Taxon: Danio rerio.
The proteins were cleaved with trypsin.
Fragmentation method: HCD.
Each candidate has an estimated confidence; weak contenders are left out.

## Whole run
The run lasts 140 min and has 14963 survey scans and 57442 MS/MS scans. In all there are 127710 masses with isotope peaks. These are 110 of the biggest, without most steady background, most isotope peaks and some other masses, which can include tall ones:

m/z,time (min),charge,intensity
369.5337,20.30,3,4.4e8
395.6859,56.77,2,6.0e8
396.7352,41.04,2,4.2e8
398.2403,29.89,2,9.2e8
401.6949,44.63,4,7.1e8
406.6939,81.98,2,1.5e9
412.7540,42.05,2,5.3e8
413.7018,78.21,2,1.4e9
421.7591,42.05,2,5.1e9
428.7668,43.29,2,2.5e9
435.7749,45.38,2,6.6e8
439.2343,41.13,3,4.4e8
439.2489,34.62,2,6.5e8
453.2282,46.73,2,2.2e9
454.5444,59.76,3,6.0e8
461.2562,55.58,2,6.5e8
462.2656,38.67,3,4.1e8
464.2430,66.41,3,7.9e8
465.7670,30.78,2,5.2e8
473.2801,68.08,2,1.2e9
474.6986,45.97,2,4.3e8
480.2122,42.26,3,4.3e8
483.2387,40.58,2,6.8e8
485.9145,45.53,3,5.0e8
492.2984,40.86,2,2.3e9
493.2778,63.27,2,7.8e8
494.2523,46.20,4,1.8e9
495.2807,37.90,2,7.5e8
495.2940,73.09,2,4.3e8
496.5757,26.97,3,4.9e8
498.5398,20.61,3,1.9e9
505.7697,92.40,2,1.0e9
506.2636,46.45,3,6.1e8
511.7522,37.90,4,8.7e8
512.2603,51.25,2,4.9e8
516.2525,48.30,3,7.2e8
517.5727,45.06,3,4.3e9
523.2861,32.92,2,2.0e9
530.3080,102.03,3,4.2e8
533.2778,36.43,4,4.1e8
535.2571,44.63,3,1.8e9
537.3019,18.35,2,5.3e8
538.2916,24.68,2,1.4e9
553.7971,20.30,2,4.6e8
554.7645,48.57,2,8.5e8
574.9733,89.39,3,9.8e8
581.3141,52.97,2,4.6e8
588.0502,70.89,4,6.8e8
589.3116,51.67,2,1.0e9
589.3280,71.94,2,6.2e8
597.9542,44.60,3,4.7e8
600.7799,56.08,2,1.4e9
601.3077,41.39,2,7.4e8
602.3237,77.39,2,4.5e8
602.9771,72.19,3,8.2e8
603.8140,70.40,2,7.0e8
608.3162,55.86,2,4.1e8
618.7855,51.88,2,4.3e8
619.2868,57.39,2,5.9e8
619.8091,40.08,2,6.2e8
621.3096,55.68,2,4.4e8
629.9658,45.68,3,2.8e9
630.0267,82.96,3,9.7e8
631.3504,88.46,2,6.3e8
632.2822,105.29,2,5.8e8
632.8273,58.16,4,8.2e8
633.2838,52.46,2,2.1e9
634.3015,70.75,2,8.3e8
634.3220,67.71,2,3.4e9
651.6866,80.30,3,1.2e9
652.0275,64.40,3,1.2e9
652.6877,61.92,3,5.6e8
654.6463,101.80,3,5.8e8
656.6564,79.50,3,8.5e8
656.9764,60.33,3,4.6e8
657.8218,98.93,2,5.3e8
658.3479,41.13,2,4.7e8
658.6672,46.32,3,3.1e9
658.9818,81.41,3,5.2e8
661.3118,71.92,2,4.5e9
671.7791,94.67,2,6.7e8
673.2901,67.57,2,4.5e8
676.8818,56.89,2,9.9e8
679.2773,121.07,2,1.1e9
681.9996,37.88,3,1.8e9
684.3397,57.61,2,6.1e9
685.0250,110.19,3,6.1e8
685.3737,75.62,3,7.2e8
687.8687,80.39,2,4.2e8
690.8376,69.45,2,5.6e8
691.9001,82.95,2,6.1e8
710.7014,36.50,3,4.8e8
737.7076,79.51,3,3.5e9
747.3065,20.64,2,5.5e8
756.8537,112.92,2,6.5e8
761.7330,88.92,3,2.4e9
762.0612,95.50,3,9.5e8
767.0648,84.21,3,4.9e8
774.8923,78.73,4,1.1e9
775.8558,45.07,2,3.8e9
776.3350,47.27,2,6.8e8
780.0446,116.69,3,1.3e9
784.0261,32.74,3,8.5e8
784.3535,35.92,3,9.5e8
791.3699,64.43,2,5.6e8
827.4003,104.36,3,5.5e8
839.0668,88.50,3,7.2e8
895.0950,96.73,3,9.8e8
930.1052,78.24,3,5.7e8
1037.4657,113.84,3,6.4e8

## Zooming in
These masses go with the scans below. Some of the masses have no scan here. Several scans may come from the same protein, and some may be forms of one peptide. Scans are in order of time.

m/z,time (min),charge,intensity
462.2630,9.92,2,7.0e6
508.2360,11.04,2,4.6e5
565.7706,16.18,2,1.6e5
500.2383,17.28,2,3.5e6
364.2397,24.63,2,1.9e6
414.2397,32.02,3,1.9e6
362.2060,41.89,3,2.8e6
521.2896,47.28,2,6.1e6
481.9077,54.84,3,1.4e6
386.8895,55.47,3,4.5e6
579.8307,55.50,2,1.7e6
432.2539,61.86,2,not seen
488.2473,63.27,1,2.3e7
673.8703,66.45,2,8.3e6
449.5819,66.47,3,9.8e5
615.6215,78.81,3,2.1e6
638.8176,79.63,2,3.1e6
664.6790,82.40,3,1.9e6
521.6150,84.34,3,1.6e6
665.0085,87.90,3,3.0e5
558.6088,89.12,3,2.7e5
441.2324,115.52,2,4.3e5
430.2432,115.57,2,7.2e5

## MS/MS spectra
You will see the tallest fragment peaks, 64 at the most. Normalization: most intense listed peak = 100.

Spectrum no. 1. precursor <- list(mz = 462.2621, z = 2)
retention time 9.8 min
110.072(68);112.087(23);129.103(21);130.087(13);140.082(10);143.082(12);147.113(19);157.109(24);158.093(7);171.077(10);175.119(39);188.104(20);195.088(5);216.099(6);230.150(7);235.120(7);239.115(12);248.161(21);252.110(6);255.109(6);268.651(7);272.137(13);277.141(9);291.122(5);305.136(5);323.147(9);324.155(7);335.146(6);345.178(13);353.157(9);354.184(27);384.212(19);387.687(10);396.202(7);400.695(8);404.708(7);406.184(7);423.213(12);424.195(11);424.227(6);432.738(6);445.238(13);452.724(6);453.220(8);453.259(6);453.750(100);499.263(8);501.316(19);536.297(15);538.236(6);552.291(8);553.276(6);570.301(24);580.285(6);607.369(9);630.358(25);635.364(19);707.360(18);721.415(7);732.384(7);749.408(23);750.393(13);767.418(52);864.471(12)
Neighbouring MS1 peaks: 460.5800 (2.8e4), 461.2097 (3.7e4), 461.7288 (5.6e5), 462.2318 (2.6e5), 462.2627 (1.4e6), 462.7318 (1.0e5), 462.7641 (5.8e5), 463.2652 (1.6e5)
Annotation: y1 at 175.12, y4 at 501.32, y5 at 630.36, y6 at 767.42, y6²⁺ at 384.21, b3 at 423.21, b4 at 536.30, b4²⁺ at 268.65, b5 at 635.36, b6 at 749.41, y1-H2O at 157.11, y1-NH3 at 158.09, y2-NH3 at 272.14, y6-NH3 at 750.39, b2-NH3 at 277.14, b3-NH3 at 406.18, b6-NH3 at 732.38, a5 at 607.37, a6 at 721.42, prec-H2O²⁺ at 453.26, prec-NH3²⁺ at 453.75, H immonium at 110.07, R-NH3 immonium at 112.09
Peptide call: RHELVNR
Estimated probability: 0.99
Runners-up: none close

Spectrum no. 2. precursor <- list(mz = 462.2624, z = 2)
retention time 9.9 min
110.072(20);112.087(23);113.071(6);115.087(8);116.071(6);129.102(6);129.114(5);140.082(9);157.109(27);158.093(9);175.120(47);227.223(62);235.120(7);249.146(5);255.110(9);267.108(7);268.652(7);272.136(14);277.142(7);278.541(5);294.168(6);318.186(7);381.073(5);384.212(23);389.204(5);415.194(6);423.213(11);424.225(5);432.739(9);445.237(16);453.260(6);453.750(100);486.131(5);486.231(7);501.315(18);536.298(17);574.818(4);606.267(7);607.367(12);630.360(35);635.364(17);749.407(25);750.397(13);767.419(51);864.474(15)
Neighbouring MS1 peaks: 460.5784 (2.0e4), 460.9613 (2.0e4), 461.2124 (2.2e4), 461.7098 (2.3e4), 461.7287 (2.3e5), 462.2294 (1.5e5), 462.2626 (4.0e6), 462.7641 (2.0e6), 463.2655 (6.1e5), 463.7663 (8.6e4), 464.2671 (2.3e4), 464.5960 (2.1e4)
The same precursor as scan 1 and at about the same time. Recurring here: scan 1's b4²⁺, b5, b6, y1, y4, y5, y6 and y6²⁺.
Annotation: y1 at 175.12, y4 at 501.32, y5 at 630.36, y6 at 767.42, y6²⁺ at 384.21, b2 at 294.17, b3 at 423.21, b4 at 536.30, b4²⁺ at 268.65, b5 at 635.36, b5²⁺ at 318.19, b6 at 749.41, y1-H2O at 157.11, y1-NH3 at 158.09, y2-NH3 at 272.14, y6-NH3 at 750.40, b2-NH3 at 277.14, a1 at 129.11, a5 at 607.37, prec-H2O²⁺ at 453.26, prec-NH3²⁺ at 453.75, internal HE at 267.11, H immonium at 110.07, R-NH3 immonium at 112.09
Peptide call: RHELVNR
Estimated probability: 0.99
Runners-up: none close

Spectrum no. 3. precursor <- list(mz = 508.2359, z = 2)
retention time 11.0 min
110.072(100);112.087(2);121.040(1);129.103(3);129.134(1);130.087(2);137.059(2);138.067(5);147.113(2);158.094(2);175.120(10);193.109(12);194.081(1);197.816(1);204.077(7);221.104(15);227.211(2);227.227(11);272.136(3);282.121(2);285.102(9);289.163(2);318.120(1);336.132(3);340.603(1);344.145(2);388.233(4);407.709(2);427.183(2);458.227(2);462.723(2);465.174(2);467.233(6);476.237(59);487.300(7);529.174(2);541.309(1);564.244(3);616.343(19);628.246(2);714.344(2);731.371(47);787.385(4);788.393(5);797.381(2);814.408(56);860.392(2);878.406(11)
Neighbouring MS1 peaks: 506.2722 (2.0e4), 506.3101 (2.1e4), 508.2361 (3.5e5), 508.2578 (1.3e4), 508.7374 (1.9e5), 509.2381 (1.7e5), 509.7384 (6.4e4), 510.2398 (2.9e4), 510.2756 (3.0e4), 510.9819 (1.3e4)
Annotation: y1 at 175.12, y2 at 289.16, y3 at 388.23, y4 at 487.30, y5 at 616.34, y6 at 731.37, y7 at 878.41, b2 at 285.10, b4 at 529.17, b5 at 628.25, y1-NH3 at 158.09, y2-NH3 at 272.14, y6-NH3 at 714.34, y7-CH4SO at 814.41, y7-H2O at 860.39, b2-CH4SO at 221.10, b3-CH4SO at 336.13, b4-CH4SO at 465.17, b5-CH4SO at 564.24, prec-CH4SO²⁺ at 476.24, internal DEV at 344.15, H immonium at 110.07, R-NH3 immonium at 112.09
Peptide call: HM(ox)DEVVNR
Estimated probability: 0.99
Runners-up: none close

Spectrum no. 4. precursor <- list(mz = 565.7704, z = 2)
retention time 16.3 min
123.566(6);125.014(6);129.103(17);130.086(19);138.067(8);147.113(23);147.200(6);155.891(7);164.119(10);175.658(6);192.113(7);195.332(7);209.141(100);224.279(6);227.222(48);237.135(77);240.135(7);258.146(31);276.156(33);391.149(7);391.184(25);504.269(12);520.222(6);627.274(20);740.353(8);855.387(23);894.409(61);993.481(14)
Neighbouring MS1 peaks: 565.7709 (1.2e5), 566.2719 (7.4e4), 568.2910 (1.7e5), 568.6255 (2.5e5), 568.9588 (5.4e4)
Annotation: y1 at 147.11, y2 at 276.16, y3 at 391.18, y4 at 504.27, y8 at 894.41, y9 at 993.48, b2 at 237.14, b6 at 627.27, b7 at 740.35, b8 at 855.39, y1-H2O at 129.10, y1-NH3 at 130.09, y2-H2O at 258.15, a2 at 209.14, internal STSD at 391.15
Peptide call: HVSTSDIDEK
Estimated probability: 0.99
Runners-up: none close

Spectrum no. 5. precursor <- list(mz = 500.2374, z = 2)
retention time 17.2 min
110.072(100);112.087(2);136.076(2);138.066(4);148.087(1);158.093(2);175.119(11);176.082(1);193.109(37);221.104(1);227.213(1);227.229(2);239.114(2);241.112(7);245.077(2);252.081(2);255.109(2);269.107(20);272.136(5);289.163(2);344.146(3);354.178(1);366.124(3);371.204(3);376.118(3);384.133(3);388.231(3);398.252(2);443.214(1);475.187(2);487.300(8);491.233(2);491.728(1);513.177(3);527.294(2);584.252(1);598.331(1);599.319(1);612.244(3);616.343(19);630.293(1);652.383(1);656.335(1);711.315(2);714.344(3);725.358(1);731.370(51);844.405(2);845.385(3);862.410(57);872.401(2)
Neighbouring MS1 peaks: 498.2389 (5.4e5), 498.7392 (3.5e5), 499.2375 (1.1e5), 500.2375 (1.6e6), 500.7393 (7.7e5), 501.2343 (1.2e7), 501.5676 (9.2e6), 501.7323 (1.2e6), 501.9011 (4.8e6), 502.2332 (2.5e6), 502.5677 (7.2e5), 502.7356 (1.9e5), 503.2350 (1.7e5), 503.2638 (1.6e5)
Relative to scan 3, the neutral mass is about 16.00 Da lighter. Shared peaks include scan 3's y1, y2, y3, y4, y5 and y6. Shifted by that mass: scan 3's b2 to 269.11, b4 to 513.18, b5 to 612.24, y7 to 862.41.
Annotation: y1 at 175.12, y2 at 289.16, y3 at 388.23, y4 at 487.30, y5 at 616.34, y6 at 731.37, y7 at 862.41, b2 at 269.11, b3 at 384.13, b4 at 513.18, b5 at 612.24, b6 at 711.32, y1-NH3 at 158.09, y2-NH3 at 272.14, y3-NH3 at 371.20, y5-H2O at 598.33, y5-NH3 at 599.32, y6-NH3 at 714.34, y7-H2O at 844.41, y7-NH3 at 845.39, b3-H2O at 366.12, a2 at 241.11, a5 at 584.25, prec-H2O²⁺ at 491.23, prec-NH3²⁺ at 491.73, internal DE at 245.08, internal DEV at 344.15, internal MDE at 376.12, internal DEVV at 443.21, internal MDEV at 475.19, H immonium at 110.07, R-NH3 immonium at 112.09
Peptide call: HMDEVVNR
Estimated probability: 0.99
Runners-up: none close

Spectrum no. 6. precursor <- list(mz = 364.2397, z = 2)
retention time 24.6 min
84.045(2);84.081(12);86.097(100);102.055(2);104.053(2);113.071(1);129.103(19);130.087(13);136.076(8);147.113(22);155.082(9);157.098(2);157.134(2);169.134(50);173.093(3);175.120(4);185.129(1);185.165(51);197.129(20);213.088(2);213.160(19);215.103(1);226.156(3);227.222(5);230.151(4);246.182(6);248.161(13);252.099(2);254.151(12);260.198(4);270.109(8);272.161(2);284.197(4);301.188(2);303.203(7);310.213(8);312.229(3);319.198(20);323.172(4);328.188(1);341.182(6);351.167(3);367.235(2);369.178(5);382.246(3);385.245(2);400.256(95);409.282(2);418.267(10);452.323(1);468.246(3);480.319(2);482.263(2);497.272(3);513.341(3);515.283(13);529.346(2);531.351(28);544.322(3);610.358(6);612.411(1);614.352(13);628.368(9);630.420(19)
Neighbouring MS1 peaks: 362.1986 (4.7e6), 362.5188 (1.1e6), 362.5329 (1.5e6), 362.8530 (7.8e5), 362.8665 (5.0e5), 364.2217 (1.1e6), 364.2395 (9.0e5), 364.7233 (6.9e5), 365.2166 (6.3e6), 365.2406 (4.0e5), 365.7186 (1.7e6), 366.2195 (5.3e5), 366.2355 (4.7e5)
Annotation: y1 at 147.11, y2 at 248.16, y3 at 319.20, y4 at 418.27, y5 at 531.35, y6 at 630.42, b2 at 197.13, b3 at 310.21, b4 at 409.28, b5 at 480.32, y1-H2O at 129.10, y1-NH3 at 130.09, y2-H2O at 230.15, y3-H2O at 301.19, y4-H2O at 400.26, y5-H2O at 513.34, y6-H2O at 612.41, a2 at 169.13, a5 at 452.32, internal AT-H2O at 155.08, internal AT at 173.09, internal VL-CO at 185.17, internal VL at 213.16, internal VAT-H2O at 254.15, internal VAT at 272.16, internal LVA at 284.20, internal VLV at 312.23, internal LVAT at 385.25, K-NH3 immonium at 84.08, L/I immonium at 86.10
Peptide call: PVLVATK
Estimated probability: 0.99
Runners-up: none close

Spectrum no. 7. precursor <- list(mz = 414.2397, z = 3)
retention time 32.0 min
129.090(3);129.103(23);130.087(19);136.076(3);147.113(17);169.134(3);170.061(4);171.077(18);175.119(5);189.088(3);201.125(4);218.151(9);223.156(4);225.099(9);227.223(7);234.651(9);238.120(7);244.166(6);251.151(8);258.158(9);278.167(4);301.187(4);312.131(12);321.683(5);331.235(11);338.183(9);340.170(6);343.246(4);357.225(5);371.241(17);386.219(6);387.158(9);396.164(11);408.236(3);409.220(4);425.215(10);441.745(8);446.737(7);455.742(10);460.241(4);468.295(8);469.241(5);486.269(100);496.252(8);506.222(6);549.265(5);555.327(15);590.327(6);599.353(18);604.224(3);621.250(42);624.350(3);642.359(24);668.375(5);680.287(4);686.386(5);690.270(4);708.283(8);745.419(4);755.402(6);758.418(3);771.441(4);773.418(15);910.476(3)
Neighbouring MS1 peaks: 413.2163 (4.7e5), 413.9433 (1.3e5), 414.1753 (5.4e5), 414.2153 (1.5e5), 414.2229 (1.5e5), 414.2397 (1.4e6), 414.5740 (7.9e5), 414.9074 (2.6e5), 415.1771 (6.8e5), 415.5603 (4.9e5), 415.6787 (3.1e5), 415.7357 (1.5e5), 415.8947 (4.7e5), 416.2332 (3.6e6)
Annotation: y1 at 147.11, y2 at 218.15, y3 at 331.24, y4 at 468.30, y4²⁺ at 234.65, y5 at 555.33, y5²⁺ at 278.17, y6 at 642.36, y6²⁺ at 321.68, b2 at 258.16, b3 at 371.24, b4 at 486.27, b5 at 599.35, b6 at 686.39, b7 at 773.42, b8 at 910.48, b8²⁺ at 455.74, y1-H2O at 129.10, y1-NH3 at 130.09, y2-NH3 at 201.13, y6-H2O at 624.35, b4-NH3 at 469.24, b6-H2O at 668.38, b7-H2O at 755.40, b8-H2O²⁺ at 446.74, a3 at 343.25, a7 at 745.42, prec-H2O³⁺ at 408.24, internal HL-CO at 223.16, internal SH at 225.10, internal HL at 251.15, internal SSH at 312.13, internal SHL at 338.18, internal SHLA at 409.22, internal LSSH at 425.22
Peptide call: RTLDLSSHLAK
Estimated probability: 0.99
Runners-up: none close

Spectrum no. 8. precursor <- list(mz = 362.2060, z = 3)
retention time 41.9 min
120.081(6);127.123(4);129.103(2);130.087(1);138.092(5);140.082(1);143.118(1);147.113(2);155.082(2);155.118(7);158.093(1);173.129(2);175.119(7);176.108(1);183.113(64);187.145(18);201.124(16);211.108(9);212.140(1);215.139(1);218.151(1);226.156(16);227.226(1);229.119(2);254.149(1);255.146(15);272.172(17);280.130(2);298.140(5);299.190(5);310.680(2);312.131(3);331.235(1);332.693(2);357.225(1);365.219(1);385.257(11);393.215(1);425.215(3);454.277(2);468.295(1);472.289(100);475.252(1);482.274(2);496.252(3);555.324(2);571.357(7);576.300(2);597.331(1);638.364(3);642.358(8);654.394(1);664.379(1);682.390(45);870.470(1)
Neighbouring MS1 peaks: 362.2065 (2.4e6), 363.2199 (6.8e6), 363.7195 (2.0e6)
Relative to scan 7, the neutral mass is about 156.10 Da lighter. Recurring here: that scan's y1, y2, y3, y4, y5 and y6. Shifted by that mass: that scan's b3 to 215.14 (b2 here).
Annotation: y1 at 147.11, y2 at 218.15, y3 at 331.24, y4 at 468.30, y5 at 555.32, y6 at 642.36, y8 at 870.47, b2 at 215.14, y1-H2O at 129.10, y1-NH3 at 130.09, y2-NH3 at 201.12, a2 at 187.15
Peptide call: TLDLSSHLAK
Estimated probability: 0.90
Runners-up: none close

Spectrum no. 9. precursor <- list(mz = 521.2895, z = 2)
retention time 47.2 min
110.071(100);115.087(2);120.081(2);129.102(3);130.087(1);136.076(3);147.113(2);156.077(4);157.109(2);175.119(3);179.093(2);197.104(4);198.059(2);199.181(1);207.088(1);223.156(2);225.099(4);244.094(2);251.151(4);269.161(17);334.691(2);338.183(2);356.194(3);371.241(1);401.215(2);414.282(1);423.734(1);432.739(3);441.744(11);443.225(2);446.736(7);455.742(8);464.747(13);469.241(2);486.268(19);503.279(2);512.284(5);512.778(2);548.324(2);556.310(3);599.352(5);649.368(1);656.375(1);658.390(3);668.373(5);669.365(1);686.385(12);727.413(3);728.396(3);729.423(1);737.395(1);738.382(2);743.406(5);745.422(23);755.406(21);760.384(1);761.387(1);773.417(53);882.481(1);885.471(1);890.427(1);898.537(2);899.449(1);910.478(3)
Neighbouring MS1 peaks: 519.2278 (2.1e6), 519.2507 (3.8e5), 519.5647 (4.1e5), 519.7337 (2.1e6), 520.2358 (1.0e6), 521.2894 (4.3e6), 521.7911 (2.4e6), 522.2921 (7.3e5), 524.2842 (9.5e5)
Against scan 7, the neutral mass is about 199.13 Da lighter. Recurring here: scan 7's b3, b4, b5, b6, b7, b8 and b8²⁺. Moved by the same mass: scan 7's y4 to 269.16 (y2 here), y5 to 356.19 (y3 here), y6 to 443.23 (y4 here).
Annotation: y2 at 269.16, y3 at 356.19, y4 at 443.23, y5 at 556.31, y8 at 885.47, b3 at 371.24, b4 at 486.27, b5 at 599.35, b6 at 686.39, b7 at 773.42, b8 at 910.48, b8²⁺ at 455.74, y2-H2O at 251.15, y3-H2O at 338.18, b4-NH3 at 469.24, b6-H2O at 668.37, b6-NH3 at 669.37, b6-H2O²⁺ at 334.69, b7-H2O at 755.41, b8-H2O²⁺ at 446.74, a6 at 658.39, a7 at 745.42, a8 at 882.48, prec-H2O²⁺ at 512.28, prec-NH3²⁺ at 512.78, internal SH-CO at 197.10, internal SH-H2O at 207.09, internal SH at 225.10, H immonium at 110.07
Peptide call: RTLDLSSHL
Estimated probability: 0.99
Runners-up: none close

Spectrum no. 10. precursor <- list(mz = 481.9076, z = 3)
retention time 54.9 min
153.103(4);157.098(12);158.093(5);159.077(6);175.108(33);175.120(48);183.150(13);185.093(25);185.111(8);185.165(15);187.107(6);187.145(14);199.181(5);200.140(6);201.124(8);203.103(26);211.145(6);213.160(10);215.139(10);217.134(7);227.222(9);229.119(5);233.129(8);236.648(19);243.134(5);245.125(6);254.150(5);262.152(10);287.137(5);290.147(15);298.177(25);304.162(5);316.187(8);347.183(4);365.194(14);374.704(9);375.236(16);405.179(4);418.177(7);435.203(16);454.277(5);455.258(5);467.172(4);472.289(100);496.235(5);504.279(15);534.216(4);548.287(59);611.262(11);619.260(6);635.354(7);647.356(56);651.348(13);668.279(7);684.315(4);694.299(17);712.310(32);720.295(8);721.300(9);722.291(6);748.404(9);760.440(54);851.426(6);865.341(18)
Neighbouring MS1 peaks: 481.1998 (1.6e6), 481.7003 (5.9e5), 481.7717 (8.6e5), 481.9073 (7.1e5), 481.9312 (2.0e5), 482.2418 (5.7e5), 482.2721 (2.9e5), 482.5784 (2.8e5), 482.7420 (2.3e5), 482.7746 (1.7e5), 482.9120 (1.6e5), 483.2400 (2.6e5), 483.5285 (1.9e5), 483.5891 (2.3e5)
Annotation: y1 at 175.12, y2 at 262.15, y3 at 375.24, y4 at 472.29, y4²⁺ at 236.65, y5 at 635.35, b3 at 365.19, b4 at 496.24, b5 at 611.26, b6 at 712.31, y1-NH3 at 158.09, y2-NH3 at 245.13, y4-H2O at 454.28, y4-NH3 at 455.26, b3-H2O at 347.18, b6-H2O at 694.30, a2 at 200.14, a6 at 684.32, internal PIS at 298.18
Peptide call: NIHMDTPYPISR
Estimated probability: 0.99
Runners-up: none close

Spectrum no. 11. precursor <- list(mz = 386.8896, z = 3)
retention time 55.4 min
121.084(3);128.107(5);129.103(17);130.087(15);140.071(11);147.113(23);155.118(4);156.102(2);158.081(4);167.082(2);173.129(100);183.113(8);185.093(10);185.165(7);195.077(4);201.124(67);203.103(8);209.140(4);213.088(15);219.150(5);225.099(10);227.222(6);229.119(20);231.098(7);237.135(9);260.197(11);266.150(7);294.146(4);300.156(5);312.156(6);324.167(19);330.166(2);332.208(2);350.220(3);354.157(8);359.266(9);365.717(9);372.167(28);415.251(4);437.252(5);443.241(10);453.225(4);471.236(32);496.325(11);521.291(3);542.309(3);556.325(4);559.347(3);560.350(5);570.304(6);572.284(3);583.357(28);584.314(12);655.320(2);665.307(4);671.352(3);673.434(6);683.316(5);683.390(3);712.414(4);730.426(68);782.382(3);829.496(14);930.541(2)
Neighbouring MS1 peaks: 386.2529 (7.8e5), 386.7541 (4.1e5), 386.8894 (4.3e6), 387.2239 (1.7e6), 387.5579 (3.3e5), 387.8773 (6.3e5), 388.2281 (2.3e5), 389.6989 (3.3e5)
Annotation: y1 at 147.11, y2 at 260.20, y3 at 359.27, y4 at 496.33, y5 at 583.36, y6 at 730.43, y6²⁺ at 365.72, y7 at 829.50, y7²⁺ at 415.25, y8 at 930.54, b2 at 229.12, b3 at 330.17, y1-H2O at 129.10, y1-NH3 at 130.09, y6-H2O at 712.41, y9-H2O²⁺ at 521.29, b3-H2O at 312.16, b7-H2O at 782.38, a2 at 201.12, internal ET-CO at 203.10, internal HV-CO at 209.14, internal ET-H2O at 213.09, internal SH at 225.10, internal ET at 231.10, internal HV at 237.14, internal SHV at 324.17, internal HVL at 350.22, internal FSH-H2O at 354.16, internal FSH at 372.17, internal SHVL at 437.25, internal VFSH at 471.24
Peptide call: VETVFSHVLK
Estimated probability: 0.99
Runners-up: none close

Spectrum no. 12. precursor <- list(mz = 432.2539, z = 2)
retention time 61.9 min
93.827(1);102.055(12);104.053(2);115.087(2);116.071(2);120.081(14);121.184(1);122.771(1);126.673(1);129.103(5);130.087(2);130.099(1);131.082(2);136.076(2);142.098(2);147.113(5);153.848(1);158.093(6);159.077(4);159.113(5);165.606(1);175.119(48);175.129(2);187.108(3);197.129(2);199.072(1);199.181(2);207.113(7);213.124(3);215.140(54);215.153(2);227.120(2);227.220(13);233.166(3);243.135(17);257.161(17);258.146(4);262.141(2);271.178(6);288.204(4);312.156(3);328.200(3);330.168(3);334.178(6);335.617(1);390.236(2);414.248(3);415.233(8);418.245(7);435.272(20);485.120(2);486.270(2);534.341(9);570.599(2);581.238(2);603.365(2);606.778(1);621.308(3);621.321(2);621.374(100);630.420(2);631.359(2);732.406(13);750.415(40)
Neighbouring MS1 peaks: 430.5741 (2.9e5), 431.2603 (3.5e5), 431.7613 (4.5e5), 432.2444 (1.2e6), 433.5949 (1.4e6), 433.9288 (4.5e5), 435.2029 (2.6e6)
Annotation: y1 at 175.12, y2 at 288.20, y3 at 435.27, y4 at 534.34, y5 at 621.37, y6 at 750.42, b2 at 243.14, b3 at 330.17, y1-NH3 at 158.09, y2-NH3 at 271.18, y3-NH3 at 418.25, y5-H2O at 603.37, y6-H2O at 732.41, b3-H2O at 312.16, a2 at 215.14, internal SV-CO at 159.11, internal SV at 187.11, internal SVF at 334.18, E immonium at 102.06, F immonium at 120.08
Peptide call: LESVFLR
Estimated probability: 0.99
Runners-up: none close

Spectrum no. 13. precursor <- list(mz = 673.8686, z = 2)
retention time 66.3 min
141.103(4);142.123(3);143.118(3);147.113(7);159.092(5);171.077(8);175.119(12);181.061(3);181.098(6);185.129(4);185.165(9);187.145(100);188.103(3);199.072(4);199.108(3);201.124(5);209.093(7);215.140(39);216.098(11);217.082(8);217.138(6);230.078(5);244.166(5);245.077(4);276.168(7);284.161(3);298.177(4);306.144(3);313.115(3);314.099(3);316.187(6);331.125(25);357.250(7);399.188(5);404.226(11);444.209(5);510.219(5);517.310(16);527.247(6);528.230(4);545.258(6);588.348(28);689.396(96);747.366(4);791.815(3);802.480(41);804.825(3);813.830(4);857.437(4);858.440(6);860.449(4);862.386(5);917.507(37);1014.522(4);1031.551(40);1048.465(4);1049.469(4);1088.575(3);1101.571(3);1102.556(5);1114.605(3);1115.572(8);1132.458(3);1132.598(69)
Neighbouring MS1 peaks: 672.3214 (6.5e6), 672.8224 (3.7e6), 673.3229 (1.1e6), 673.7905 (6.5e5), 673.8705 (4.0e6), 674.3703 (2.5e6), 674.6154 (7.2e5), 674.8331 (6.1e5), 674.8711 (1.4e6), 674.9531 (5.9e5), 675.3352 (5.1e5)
Annotation: y1 at 175.12, y2 at 276.17, y3 at 404.23, y4 at 517.31, y5 at 588.35, y6 at 689.40, y7 at 802.48, y8 at 917.51, y9 at 1031.55, y10 at 1132.60, b2 at 215.14, b3 at 316.19, b5 at 545.26, y9-NH3 at 1014.52, y10-NH3 at 1115.57, b3-H2O at 298.18, b5-H2O at 527.25, b5-NH3 at 528.23, a2 at 187.15, internal AL at 185.13, internal TN-CO at 188.10, internal TN at 216.10, internal ND at 230.08, internal TND-H2O at 313.12, internal TND at 331.13, internal LTND at 444.21
Peptide call: TLTNDITALQTR
Estimated probability: 0.99
Runners-up: none close

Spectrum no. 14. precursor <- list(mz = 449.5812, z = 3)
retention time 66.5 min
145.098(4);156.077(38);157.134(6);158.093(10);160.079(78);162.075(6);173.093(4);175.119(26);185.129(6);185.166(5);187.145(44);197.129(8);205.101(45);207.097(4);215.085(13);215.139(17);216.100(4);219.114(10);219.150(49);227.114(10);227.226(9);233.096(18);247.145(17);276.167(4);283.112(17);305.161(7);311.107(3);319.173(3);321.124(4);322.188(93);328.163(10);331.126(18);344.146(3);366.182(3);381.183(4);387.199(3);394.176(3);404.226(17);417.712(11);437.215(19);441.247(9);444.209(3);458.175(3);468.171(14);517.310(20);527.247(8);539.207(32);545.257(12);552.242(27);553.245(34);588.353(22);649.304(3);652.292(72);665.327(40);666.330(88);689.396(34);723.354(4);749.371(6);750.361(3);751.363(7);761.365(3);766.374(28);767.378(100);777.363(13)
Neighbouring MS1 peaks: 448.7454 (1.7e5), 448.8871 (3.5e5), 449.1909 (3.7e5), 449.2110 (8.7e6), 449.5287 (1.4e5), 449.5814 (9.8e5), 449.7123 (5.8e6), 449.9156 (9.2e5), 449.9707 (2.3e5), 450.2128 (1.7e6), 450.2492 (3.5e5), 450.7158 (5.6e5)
The same neutral mass as scan 13, at another charge and at about the same time. Recurring here: that scan's b2, b5, y1, y2, y3, y4, y5 and y6.
Annotation: y1 at 175.12, y2 at 276.17, y3 at 404.23, y4 at 517.31, y5 at 588.35, y6 at 689.40, b2 at 215.14, b5 at 545.26, y1-NH3 at 158.09, y3-NH3 at 387.20, b2-H2O at 197.13, b5-H2O at 527.25, a2 at 187.15
Peptide call: TLTNDITALQTR
Estimated probability: 0.99
Runners-up: none close

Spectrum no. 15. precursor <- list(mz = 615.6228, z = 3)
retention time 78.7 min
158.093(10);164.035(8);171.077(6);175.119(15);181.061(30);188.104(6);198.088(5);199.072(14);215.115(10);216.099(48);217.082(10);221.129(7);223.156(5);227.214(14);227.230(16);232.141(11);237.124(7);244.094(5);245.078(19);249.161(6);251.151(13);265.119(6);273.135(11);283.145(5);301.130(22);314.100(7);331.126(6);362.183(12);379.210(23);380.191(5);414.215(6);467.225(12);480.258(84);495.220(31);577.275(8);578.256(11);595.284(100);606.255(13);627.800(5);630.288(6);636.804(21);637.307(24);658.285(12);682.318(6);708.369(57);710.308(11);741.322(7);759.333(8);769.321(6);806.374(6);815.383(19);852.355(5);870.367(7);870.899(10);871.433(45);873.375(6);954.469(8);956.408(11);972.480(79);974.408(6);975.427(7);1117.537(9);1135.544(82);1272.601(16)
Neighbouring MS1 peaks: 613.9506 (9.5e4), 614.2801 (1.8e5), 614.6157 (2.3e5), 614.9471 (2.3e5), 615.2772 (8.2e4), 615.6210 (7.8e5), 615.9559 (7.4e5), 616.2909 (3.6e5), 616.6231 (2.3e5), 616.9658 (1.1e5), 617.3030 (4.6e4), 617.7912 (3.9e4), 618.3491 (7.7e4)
Annotation: y1 at 175.12, y2 at 232.14, y3 at 379.21, y4 at 480.26, y5 at 595.28, y6 at 708.37, y7 at 871.43, y8 at 972.48, y9 at 1135.54, y10 at 1272.60, y10²⁺ at 636.80, y13²⁺ at 815.38, b2 at 216.10, b3 at 331.13, b6 at 710.31, b7 at 873.38, y1-NH3 at 158.09, y2-NH3 at 215.12, y3-NH3 at 362.18, y5-H2O at 577.28, y5-NH3 at 578.26, y8-H2O at 954.47, y9-H2O at 1117.54, y10-H2O²⁺ at 627.80, y13-H2O²⁺ at 806.37, y14-NH3²⁺ at 870.90, b2-H2O at 198.09, b2-NH3 at 199.07, b3-NH3 at 314.10, b8-H2O at 956.41, a2 at 188.10, a6 at 682.32, internal DT at 217.08, internal LH-CO at 223.16, internal YT-CO at 237.12, internal QD at 244.09, internal DE at 245.08, internal LH at 251.15, internal YT at 265.12, internal HY-CO at 273.14, internal HY at 301.13, internal ELH at 380.19, internal LHY at 414.22, internal DELH at 495.22, y10²⁺ 13C at 637.31
Peptide call: SQDELHYTYLDTFGR
Estimated probability: 0.99
Runners-up: none close

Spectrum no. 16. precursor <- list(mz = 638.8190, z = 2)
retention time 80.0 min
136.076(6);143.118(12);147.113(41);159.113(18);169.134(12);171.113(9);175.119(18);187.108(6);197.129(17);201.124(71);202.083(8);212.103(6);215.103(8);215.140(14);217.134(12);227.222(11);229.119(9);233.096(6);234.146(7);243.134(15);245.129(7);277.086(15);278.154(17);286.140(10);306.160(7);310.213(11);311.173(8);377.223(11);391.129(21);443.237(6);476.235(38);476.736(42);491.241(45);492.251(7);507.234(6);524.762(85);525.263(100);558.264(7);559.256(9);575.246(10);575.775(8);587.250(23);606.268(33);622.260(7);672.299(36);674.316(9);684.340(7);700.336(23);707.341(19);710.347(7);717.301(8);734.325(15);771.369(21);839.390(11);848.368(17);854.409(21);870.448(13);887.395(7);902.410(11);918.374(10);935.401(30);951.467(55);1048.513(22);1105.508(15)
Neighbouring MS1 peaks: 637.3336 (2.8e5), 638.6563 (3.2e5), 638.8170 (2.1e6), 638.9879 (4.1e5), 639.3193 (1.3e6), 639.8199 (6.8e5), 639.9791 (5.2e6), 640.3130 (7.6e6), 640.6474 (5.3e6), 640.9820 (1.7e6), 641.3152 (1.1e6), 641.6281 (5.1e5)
Annotation: y1 at 147.11, y2 at 278.15, y3 at 377.22, y4 at 492.25, y6 at 707.34, y7 at 854.41, y8 at 951.47, y8²⁺ at 476.24, y9 at 1048.51, y9²⁺ at 524.76, b2 at 229.12, a2 at 201.12, internal PFSQD at 575.25, internal PPFSQD at 672.30, internal PFSQDV at 674.32, y8²⁺ 13C at 476.74, y9²⁺ 13C at 525.26
Peptide call: DIPPFSQDVMK
Estimated probability: 0.99
Runners-up: none close

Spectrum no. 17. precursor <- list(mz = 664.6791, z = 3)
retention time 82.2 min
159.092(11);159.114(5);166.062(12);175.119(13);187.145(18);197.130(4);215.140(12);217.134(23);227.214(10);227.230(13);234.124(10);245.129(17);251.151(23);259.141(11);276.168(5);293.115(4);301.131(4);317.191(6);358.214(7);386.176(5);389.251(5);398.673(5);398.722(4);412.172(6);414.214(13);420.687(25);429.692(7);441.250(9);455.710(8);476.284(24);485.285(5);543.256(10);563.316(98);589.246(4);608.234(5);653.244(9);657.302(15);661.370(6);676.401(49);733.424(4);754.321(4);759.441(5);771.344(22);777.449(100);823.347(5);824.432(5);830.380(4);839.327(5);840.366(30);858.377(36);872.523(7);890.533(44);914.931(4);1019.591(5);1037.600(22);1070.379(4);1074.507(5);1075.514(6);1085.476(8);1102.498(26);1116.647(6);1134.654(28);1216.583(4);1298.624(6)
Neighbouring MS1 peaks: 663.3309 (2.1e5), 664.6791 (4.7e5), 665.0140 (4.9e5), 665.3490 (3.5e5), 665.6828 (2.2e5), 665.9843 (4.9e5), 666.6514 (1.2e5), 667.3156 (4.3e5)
Annotation: y1 at 175.12, y2 at 276.17, y3 at 389.25, y4 at 476.28, y5 at 563.32, y6 at 676.40, y7 at 777.45, y8 at 890.53, y9 at 1037.60, y10 at 1134.65, b2 at 251.15, b3 at 414.21, b4 at 543.26, b5 at 657.30, b6 at 771.34, b6²⁺ at 386.18, b7 at 858.38, b7²⁺ at 429.69, b9 at 1102.50, y2-NH3 at 259.14, y7-H2O at 759.44, y8-H2O at 872.52, y9-H2O at 1019.59, y10-H2O at 1116.65, b6-NH3 at 754.32, b7-H2O at 840.37, b7-H2O²⁺ at 420.69, b9-NH3 at 1085.48, b11-H2O at 1298.62, a7 at 830.38, a9 at 1074.51, internal LT-CO at 187.15, internal LT-H2O at 197.13, internal LT at 215.14, internal PF-CO at 217.13, internal PF at 245.13, internal YE at 293.12, internal HY at 301.13, internal PFL at 358.21, a9 13C at 1075.51
Peptide call: IHYENNSPFLTISSITR
Estimated probability: 0.99
Runners-up: none close

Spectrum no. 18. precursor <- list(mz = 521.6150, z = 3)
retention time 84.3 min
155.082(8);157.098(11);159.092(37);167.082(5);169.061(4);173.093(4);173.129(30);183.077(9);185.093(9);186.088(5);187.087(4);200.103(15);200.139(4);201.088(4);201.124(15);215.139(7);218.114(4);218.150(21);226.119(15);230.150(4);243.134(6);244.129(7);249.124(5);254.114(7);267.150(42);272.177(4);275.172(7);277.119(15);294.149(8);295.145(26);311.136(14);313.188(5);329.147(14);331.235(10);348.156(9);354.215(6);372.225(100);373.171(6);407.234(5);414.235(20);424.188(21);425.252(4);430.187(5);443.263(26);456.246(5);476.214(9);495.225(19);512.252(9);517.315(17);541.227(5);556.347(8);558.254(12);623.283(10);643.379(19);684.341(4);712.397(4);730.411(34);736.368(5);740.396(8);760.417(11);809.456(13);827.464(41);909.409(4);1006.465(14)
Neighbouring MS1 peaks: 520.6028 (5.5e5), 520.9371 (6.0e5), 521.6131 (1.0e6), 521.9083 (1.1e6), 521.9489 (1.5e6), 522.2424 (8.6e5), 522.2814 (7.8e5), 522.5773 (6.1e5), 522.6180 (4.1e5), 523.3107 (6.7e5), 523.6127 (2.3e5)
Annotation: y2 at 218.15, y3 at 275.17, y4 at 372.23, y5 at 443.26, y6 at 556.35, y7 at 643.38, y8 at 730.41, y9 at 827.46, y9²⁺ at 414.24, b2 at 295.15, b3 at 424.19, b4 at 495.23, b5 at 623.28, b6 at 736.37, y2-H2O at 200.14, y2-NH3 at 201.12, y4-H2O at 354.22, y7-H2O²⁺ at 313.19, y8-H2O at 712.40, y9-H2O at 809.46, a2 at 267.15, internal PG at 155.08, internal PS-CO at 157.10, internal PS-H2O at 167.08, internal EA-CO at 173.09, internal EA-H2O at 183.08, internal PS at 185.09, internal AQ at 200.10, internal EA at 201.09, internal APG at 226.12, internal FE-CO at 249.12, internal FE at 277.12, internal EAQ-H2O at 311.14, internal EAQ at 329.15, internal FEA at 348.16, internal PSSLA at 456.25, internal FEAQ at 476.21
Peptide call: FFEAQLPSSLAPGAK
Estimated probability: 0.99
Runners-up: none close

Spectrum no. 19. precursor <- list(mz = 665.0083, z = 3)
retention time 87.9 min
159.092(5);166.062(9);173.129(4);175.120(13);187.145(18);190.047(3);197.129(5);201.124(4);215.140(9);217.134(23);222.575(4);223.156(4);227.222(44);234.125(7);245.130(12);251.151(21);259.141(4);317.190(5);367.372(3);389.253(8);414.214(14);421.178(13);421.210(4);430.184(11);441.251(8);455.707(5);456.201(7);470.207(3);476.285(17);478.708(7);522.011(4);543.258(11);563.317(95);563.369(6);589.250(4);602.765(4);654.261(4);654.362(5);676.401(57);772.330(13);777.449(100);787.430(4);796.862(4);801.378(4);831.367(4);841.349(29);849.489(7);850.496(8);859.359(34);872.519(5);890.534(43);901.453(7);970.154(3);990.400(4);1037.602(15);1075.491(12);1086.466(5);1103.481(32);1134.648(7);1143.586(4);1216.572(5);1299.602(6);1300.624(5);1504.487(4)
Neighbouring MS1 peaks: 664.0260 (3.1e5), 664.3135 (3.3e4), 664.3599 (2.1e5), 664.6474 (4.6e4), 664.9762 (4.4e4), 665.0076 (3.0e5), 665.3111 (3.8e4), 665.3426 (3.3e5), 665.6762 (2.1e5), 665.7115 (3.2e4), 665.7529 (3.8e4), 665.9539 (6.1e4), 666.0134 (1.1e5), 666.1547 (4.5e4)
Compared with scan 17, the neutral mass is about 0.99 Da heavier. Shared peaks include scan 17's y3, y4, y5, y6, y7, y8, y9 and y10. Shifted by that mass, divided by the ion's charge: that scan's b6 to 772.33, b7 to 859.36, b7²⁺ to 430.18, b9 to 1103.48.
Annotation: y1 at 175.12, y3 at 389.25, y4 at 476.29, y5 at 563.32, y6 at 676.40, y7 at 777.45, y8 at 890.53, y9 at 1037.60, y10 at 1134.65, b2 at 251.15, b3 at 414.21, b4 at 543.26, b6 at 772.33, b7 at 859.36, b7²⁺ at 430.18, b8²⁺ at 478.71, b9 at 1103.48, b10 at 1216.57, y2-NH3 at 259.14, y8-H2O at 872.52, b7-H2O at 841.35, b7-H2O²⁺ at 421.18, b9-NH3 at 1086.47, b11-H2O at 1299.60, a2 at 223.16, a7 at 831.37, a9 at 1075.49, internal IS-CO at 173.13, internal LT-CO at 187.15, internal LT-H2O at 197.13, internal IS at 201.12, internal LT at 215.14, internal PF-CO at 217.13, internal PF at 245.13
Peptide call: IHYENN(deam)SPFLTISSITR
Estimated probability: 0.50
Runners-up: IHYEN(deam)NSPFLTISSITR [0.50]
Same sequence; the site is what is uncertain.

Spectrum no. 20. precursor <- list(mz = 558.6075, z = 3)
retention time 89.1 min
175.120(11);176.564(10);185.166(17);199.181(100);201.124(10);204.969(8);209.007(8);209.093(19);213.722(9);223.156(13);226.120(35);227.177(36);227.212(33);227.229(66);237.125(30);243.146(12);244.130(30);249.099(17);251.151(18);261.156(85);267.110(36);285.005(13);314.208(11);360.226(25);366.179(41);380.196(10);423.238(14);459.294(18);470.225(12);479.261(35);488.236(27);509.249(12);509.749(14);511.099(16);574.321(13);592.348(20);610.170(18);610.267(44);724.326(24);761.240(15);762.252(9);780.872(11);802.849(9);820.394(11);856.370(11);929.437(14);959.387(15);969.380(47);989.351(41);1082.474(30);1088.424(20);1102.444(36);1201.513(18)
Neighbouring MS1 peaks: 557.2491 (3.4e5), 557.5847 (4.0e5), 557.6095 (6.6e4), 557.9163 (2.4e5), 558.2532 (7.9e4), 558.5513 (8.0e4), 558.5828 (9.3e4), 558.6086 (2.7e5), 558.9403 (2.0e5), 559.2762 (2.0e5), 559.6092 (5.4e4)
Annotation: y2 at 261.16, y3 at 360.23, y4 at 459.29, y5 at 574.32, y7 at 820.39, y8 at 969.38, y9 at 1082.47, y10²⁺ at 610.27, y12²⁺ at 724.33, y13²⁺ at 780.87, b2 at 227.18, b5 at 592.35, y2-H2O at 243.15, y2-NH3 at 244.13, y10-H2O at 1201.51, a2 at 199.18, internal HL-CO at 223.16, internal EH-H2O at 249.10, internal HL at 251.15, internal EH at 267.11, internal VEH at 366.18, internal EHL at 380.20, internal LVEH at 479.26, internal C[+45.9877]DMD at 511.10
Peptide call: ILVEHLC[+45.9877]DMDVVNK
Estimated probability: 0.90
Runners-up: none close

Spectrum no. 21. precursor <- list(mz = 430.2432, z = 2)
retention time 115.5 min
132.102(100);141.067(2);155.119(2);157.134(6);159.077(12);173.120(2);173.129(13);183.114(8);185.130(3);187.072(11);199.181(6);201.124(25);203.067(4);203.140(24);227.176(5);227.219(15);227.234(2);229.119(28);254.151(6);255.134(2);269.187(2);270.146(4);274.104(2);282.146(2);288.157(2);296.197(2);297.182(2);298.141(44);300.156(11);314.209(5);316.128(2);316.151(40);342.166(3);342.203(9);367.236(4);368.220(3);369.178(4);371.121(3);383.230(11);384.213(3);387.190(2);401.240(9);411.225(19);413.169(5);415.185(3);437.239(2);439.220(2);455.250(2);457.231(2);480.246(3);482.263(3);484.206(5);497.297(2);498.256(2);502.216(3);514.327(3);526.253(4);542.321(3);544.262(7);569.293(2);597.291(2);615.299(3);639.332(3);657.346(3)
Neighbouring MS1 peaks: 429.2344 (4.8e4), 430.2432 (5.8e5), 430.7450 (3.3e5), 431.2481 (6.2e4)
Annotation: y1 at 132.10, y2 at 203.14, b2 at 229.12, b3 at 316.15, b5 at 542.32, b6 at 657.35, y2-H2O at 185.13, y3-H2O at 300.16, b3-H2O at 298.14, b4-H2O at 411.23, b6-H2O at 639.33, a2 at 201.12, a3 at 288.16, a5 at 514.33, internal DA-CO at 159.08, internal DA at 187.07, internal LL-CO at 199.18, internal DS at 203.07, internal LL at 227.18, internal SLL-H2O at 296.20, internal SLL at 314.21, internal LLD at 342.20
Peptide call: IDSLLDAL
Estimated probability: 0.90
Runners-up: none close

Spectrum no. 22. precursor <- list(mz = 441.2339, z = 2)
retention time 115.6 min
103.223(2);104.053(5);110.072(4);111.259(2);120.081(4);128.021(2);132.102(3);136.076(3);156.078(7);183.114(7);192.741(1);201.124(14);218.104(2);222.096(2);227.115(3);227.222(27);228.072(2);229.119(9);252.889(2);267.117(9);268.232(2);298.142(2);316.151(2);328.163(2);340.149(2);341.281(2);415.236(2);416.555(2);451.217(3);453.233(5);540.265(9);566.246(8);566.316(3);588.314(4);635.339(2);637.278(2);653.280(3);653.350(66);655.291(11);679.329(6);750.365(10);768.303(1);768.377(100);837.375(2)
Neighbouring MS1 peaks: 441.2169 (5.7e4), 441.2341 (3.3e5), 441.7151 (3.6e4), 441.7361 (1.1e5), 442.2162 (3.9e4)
Against scan 21, this peptide measures about 21.98 Da heavier. Shared peaks include scan 21's b2, b3 and y1. Moved by the same mass: scan 21's b6 to 679.33.
Annotation: y1 at 132.10, y3 at 340.15, y4 at 453.23, y5 at 566.32, y6 at 653.35, y7 at 768.38, b2 at 229.12, b3 at 316.15, b6 at 679.33, b7 at 750.37, y6-H2O at 635.34, b3-H2O at 298.14, a2 at 201.12, internal SLLD(na) at 451.22
Peptide call: IDSLLDAL, carrying a sodium ion in place of a proton (+21.982 Da) at an undetermined site
Estimated probability: 0.90
Runners-up: none close

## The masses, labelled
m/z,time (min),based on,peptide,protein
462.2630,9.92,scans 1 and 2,RHELVNR,rpn1
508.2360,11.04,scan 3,HM(ox)DEVVNR,rpn1
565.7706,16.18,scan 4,HVSTSDIDEK,ppp1r12a
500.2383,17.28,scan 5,HMDEVVNR,rpn1
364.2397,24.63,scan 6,PVLVATK,rpn1
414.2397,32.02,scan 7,RTLDLSSHLAK,rpn1
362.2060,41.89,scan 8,TLDLSSHLAK,rpn1
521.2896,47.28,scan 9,RTLDLSSHL,rpn1
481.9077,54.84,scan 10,NIHMDTPYPISR,rpn1
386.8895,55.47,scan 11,VETVFSHVLK,rpn1
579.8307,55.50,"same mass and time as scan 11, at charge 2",VETVFSHVLK,rpn1
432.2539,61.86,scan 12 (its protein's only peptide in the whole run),LESVFLR,arhgef1 (rests on one peptide)
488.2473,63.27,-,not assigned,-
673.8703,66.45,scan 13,TLTNDITALQTR,rpn1
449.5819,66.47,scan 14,TLTNDITALQTR,rpn1
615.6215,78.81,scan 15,SQDELHYTYLDTFGR,rpn1
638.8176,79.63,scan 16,DIPPFSQDVMK,rpn1
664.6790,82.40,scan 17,IHYENNSPFLTISSITR,rpn1
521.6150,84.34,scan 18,FFEAQLPSSLAPGAK,rpn1
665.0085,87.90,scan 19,IHYENN(deam)SPFLTISSITR (site uncertain),rpn1
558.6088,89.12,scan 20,ILVEHLC[+45.9877]DMDVVNK,ppp1r12a
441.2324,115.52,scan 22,"IDSLLDAL plus a sodium ion in place of a proton (+21.982 Da), site not determined",rpn1
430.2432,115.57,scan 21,IDSLLDAL,rpn1

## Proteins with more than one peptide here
- Scans 1, 2, 3, 5, 6, 7, 8, 9, 10, 11, 13, 14, 15, 16, 17, 18, 19, 21 and 22: 14 peptides of Dolichyl-diphosphooligosaccharide--protein glycosyltransferase subunit 1 (rpn1, Q8AYB9). These scans cover residues 32-42, 103-117, 122-131, 196-223, 371-404, 486-493, 516-527 and 584-598 of its 598 residues.
- Scans 4 and 20: 2 peptides of Protein phosphatase 1 regulatory subunit 12A (ppp1r12a, Q6DRG7). These scans cover residues 250-263 and 509-518 of its 1049 residues.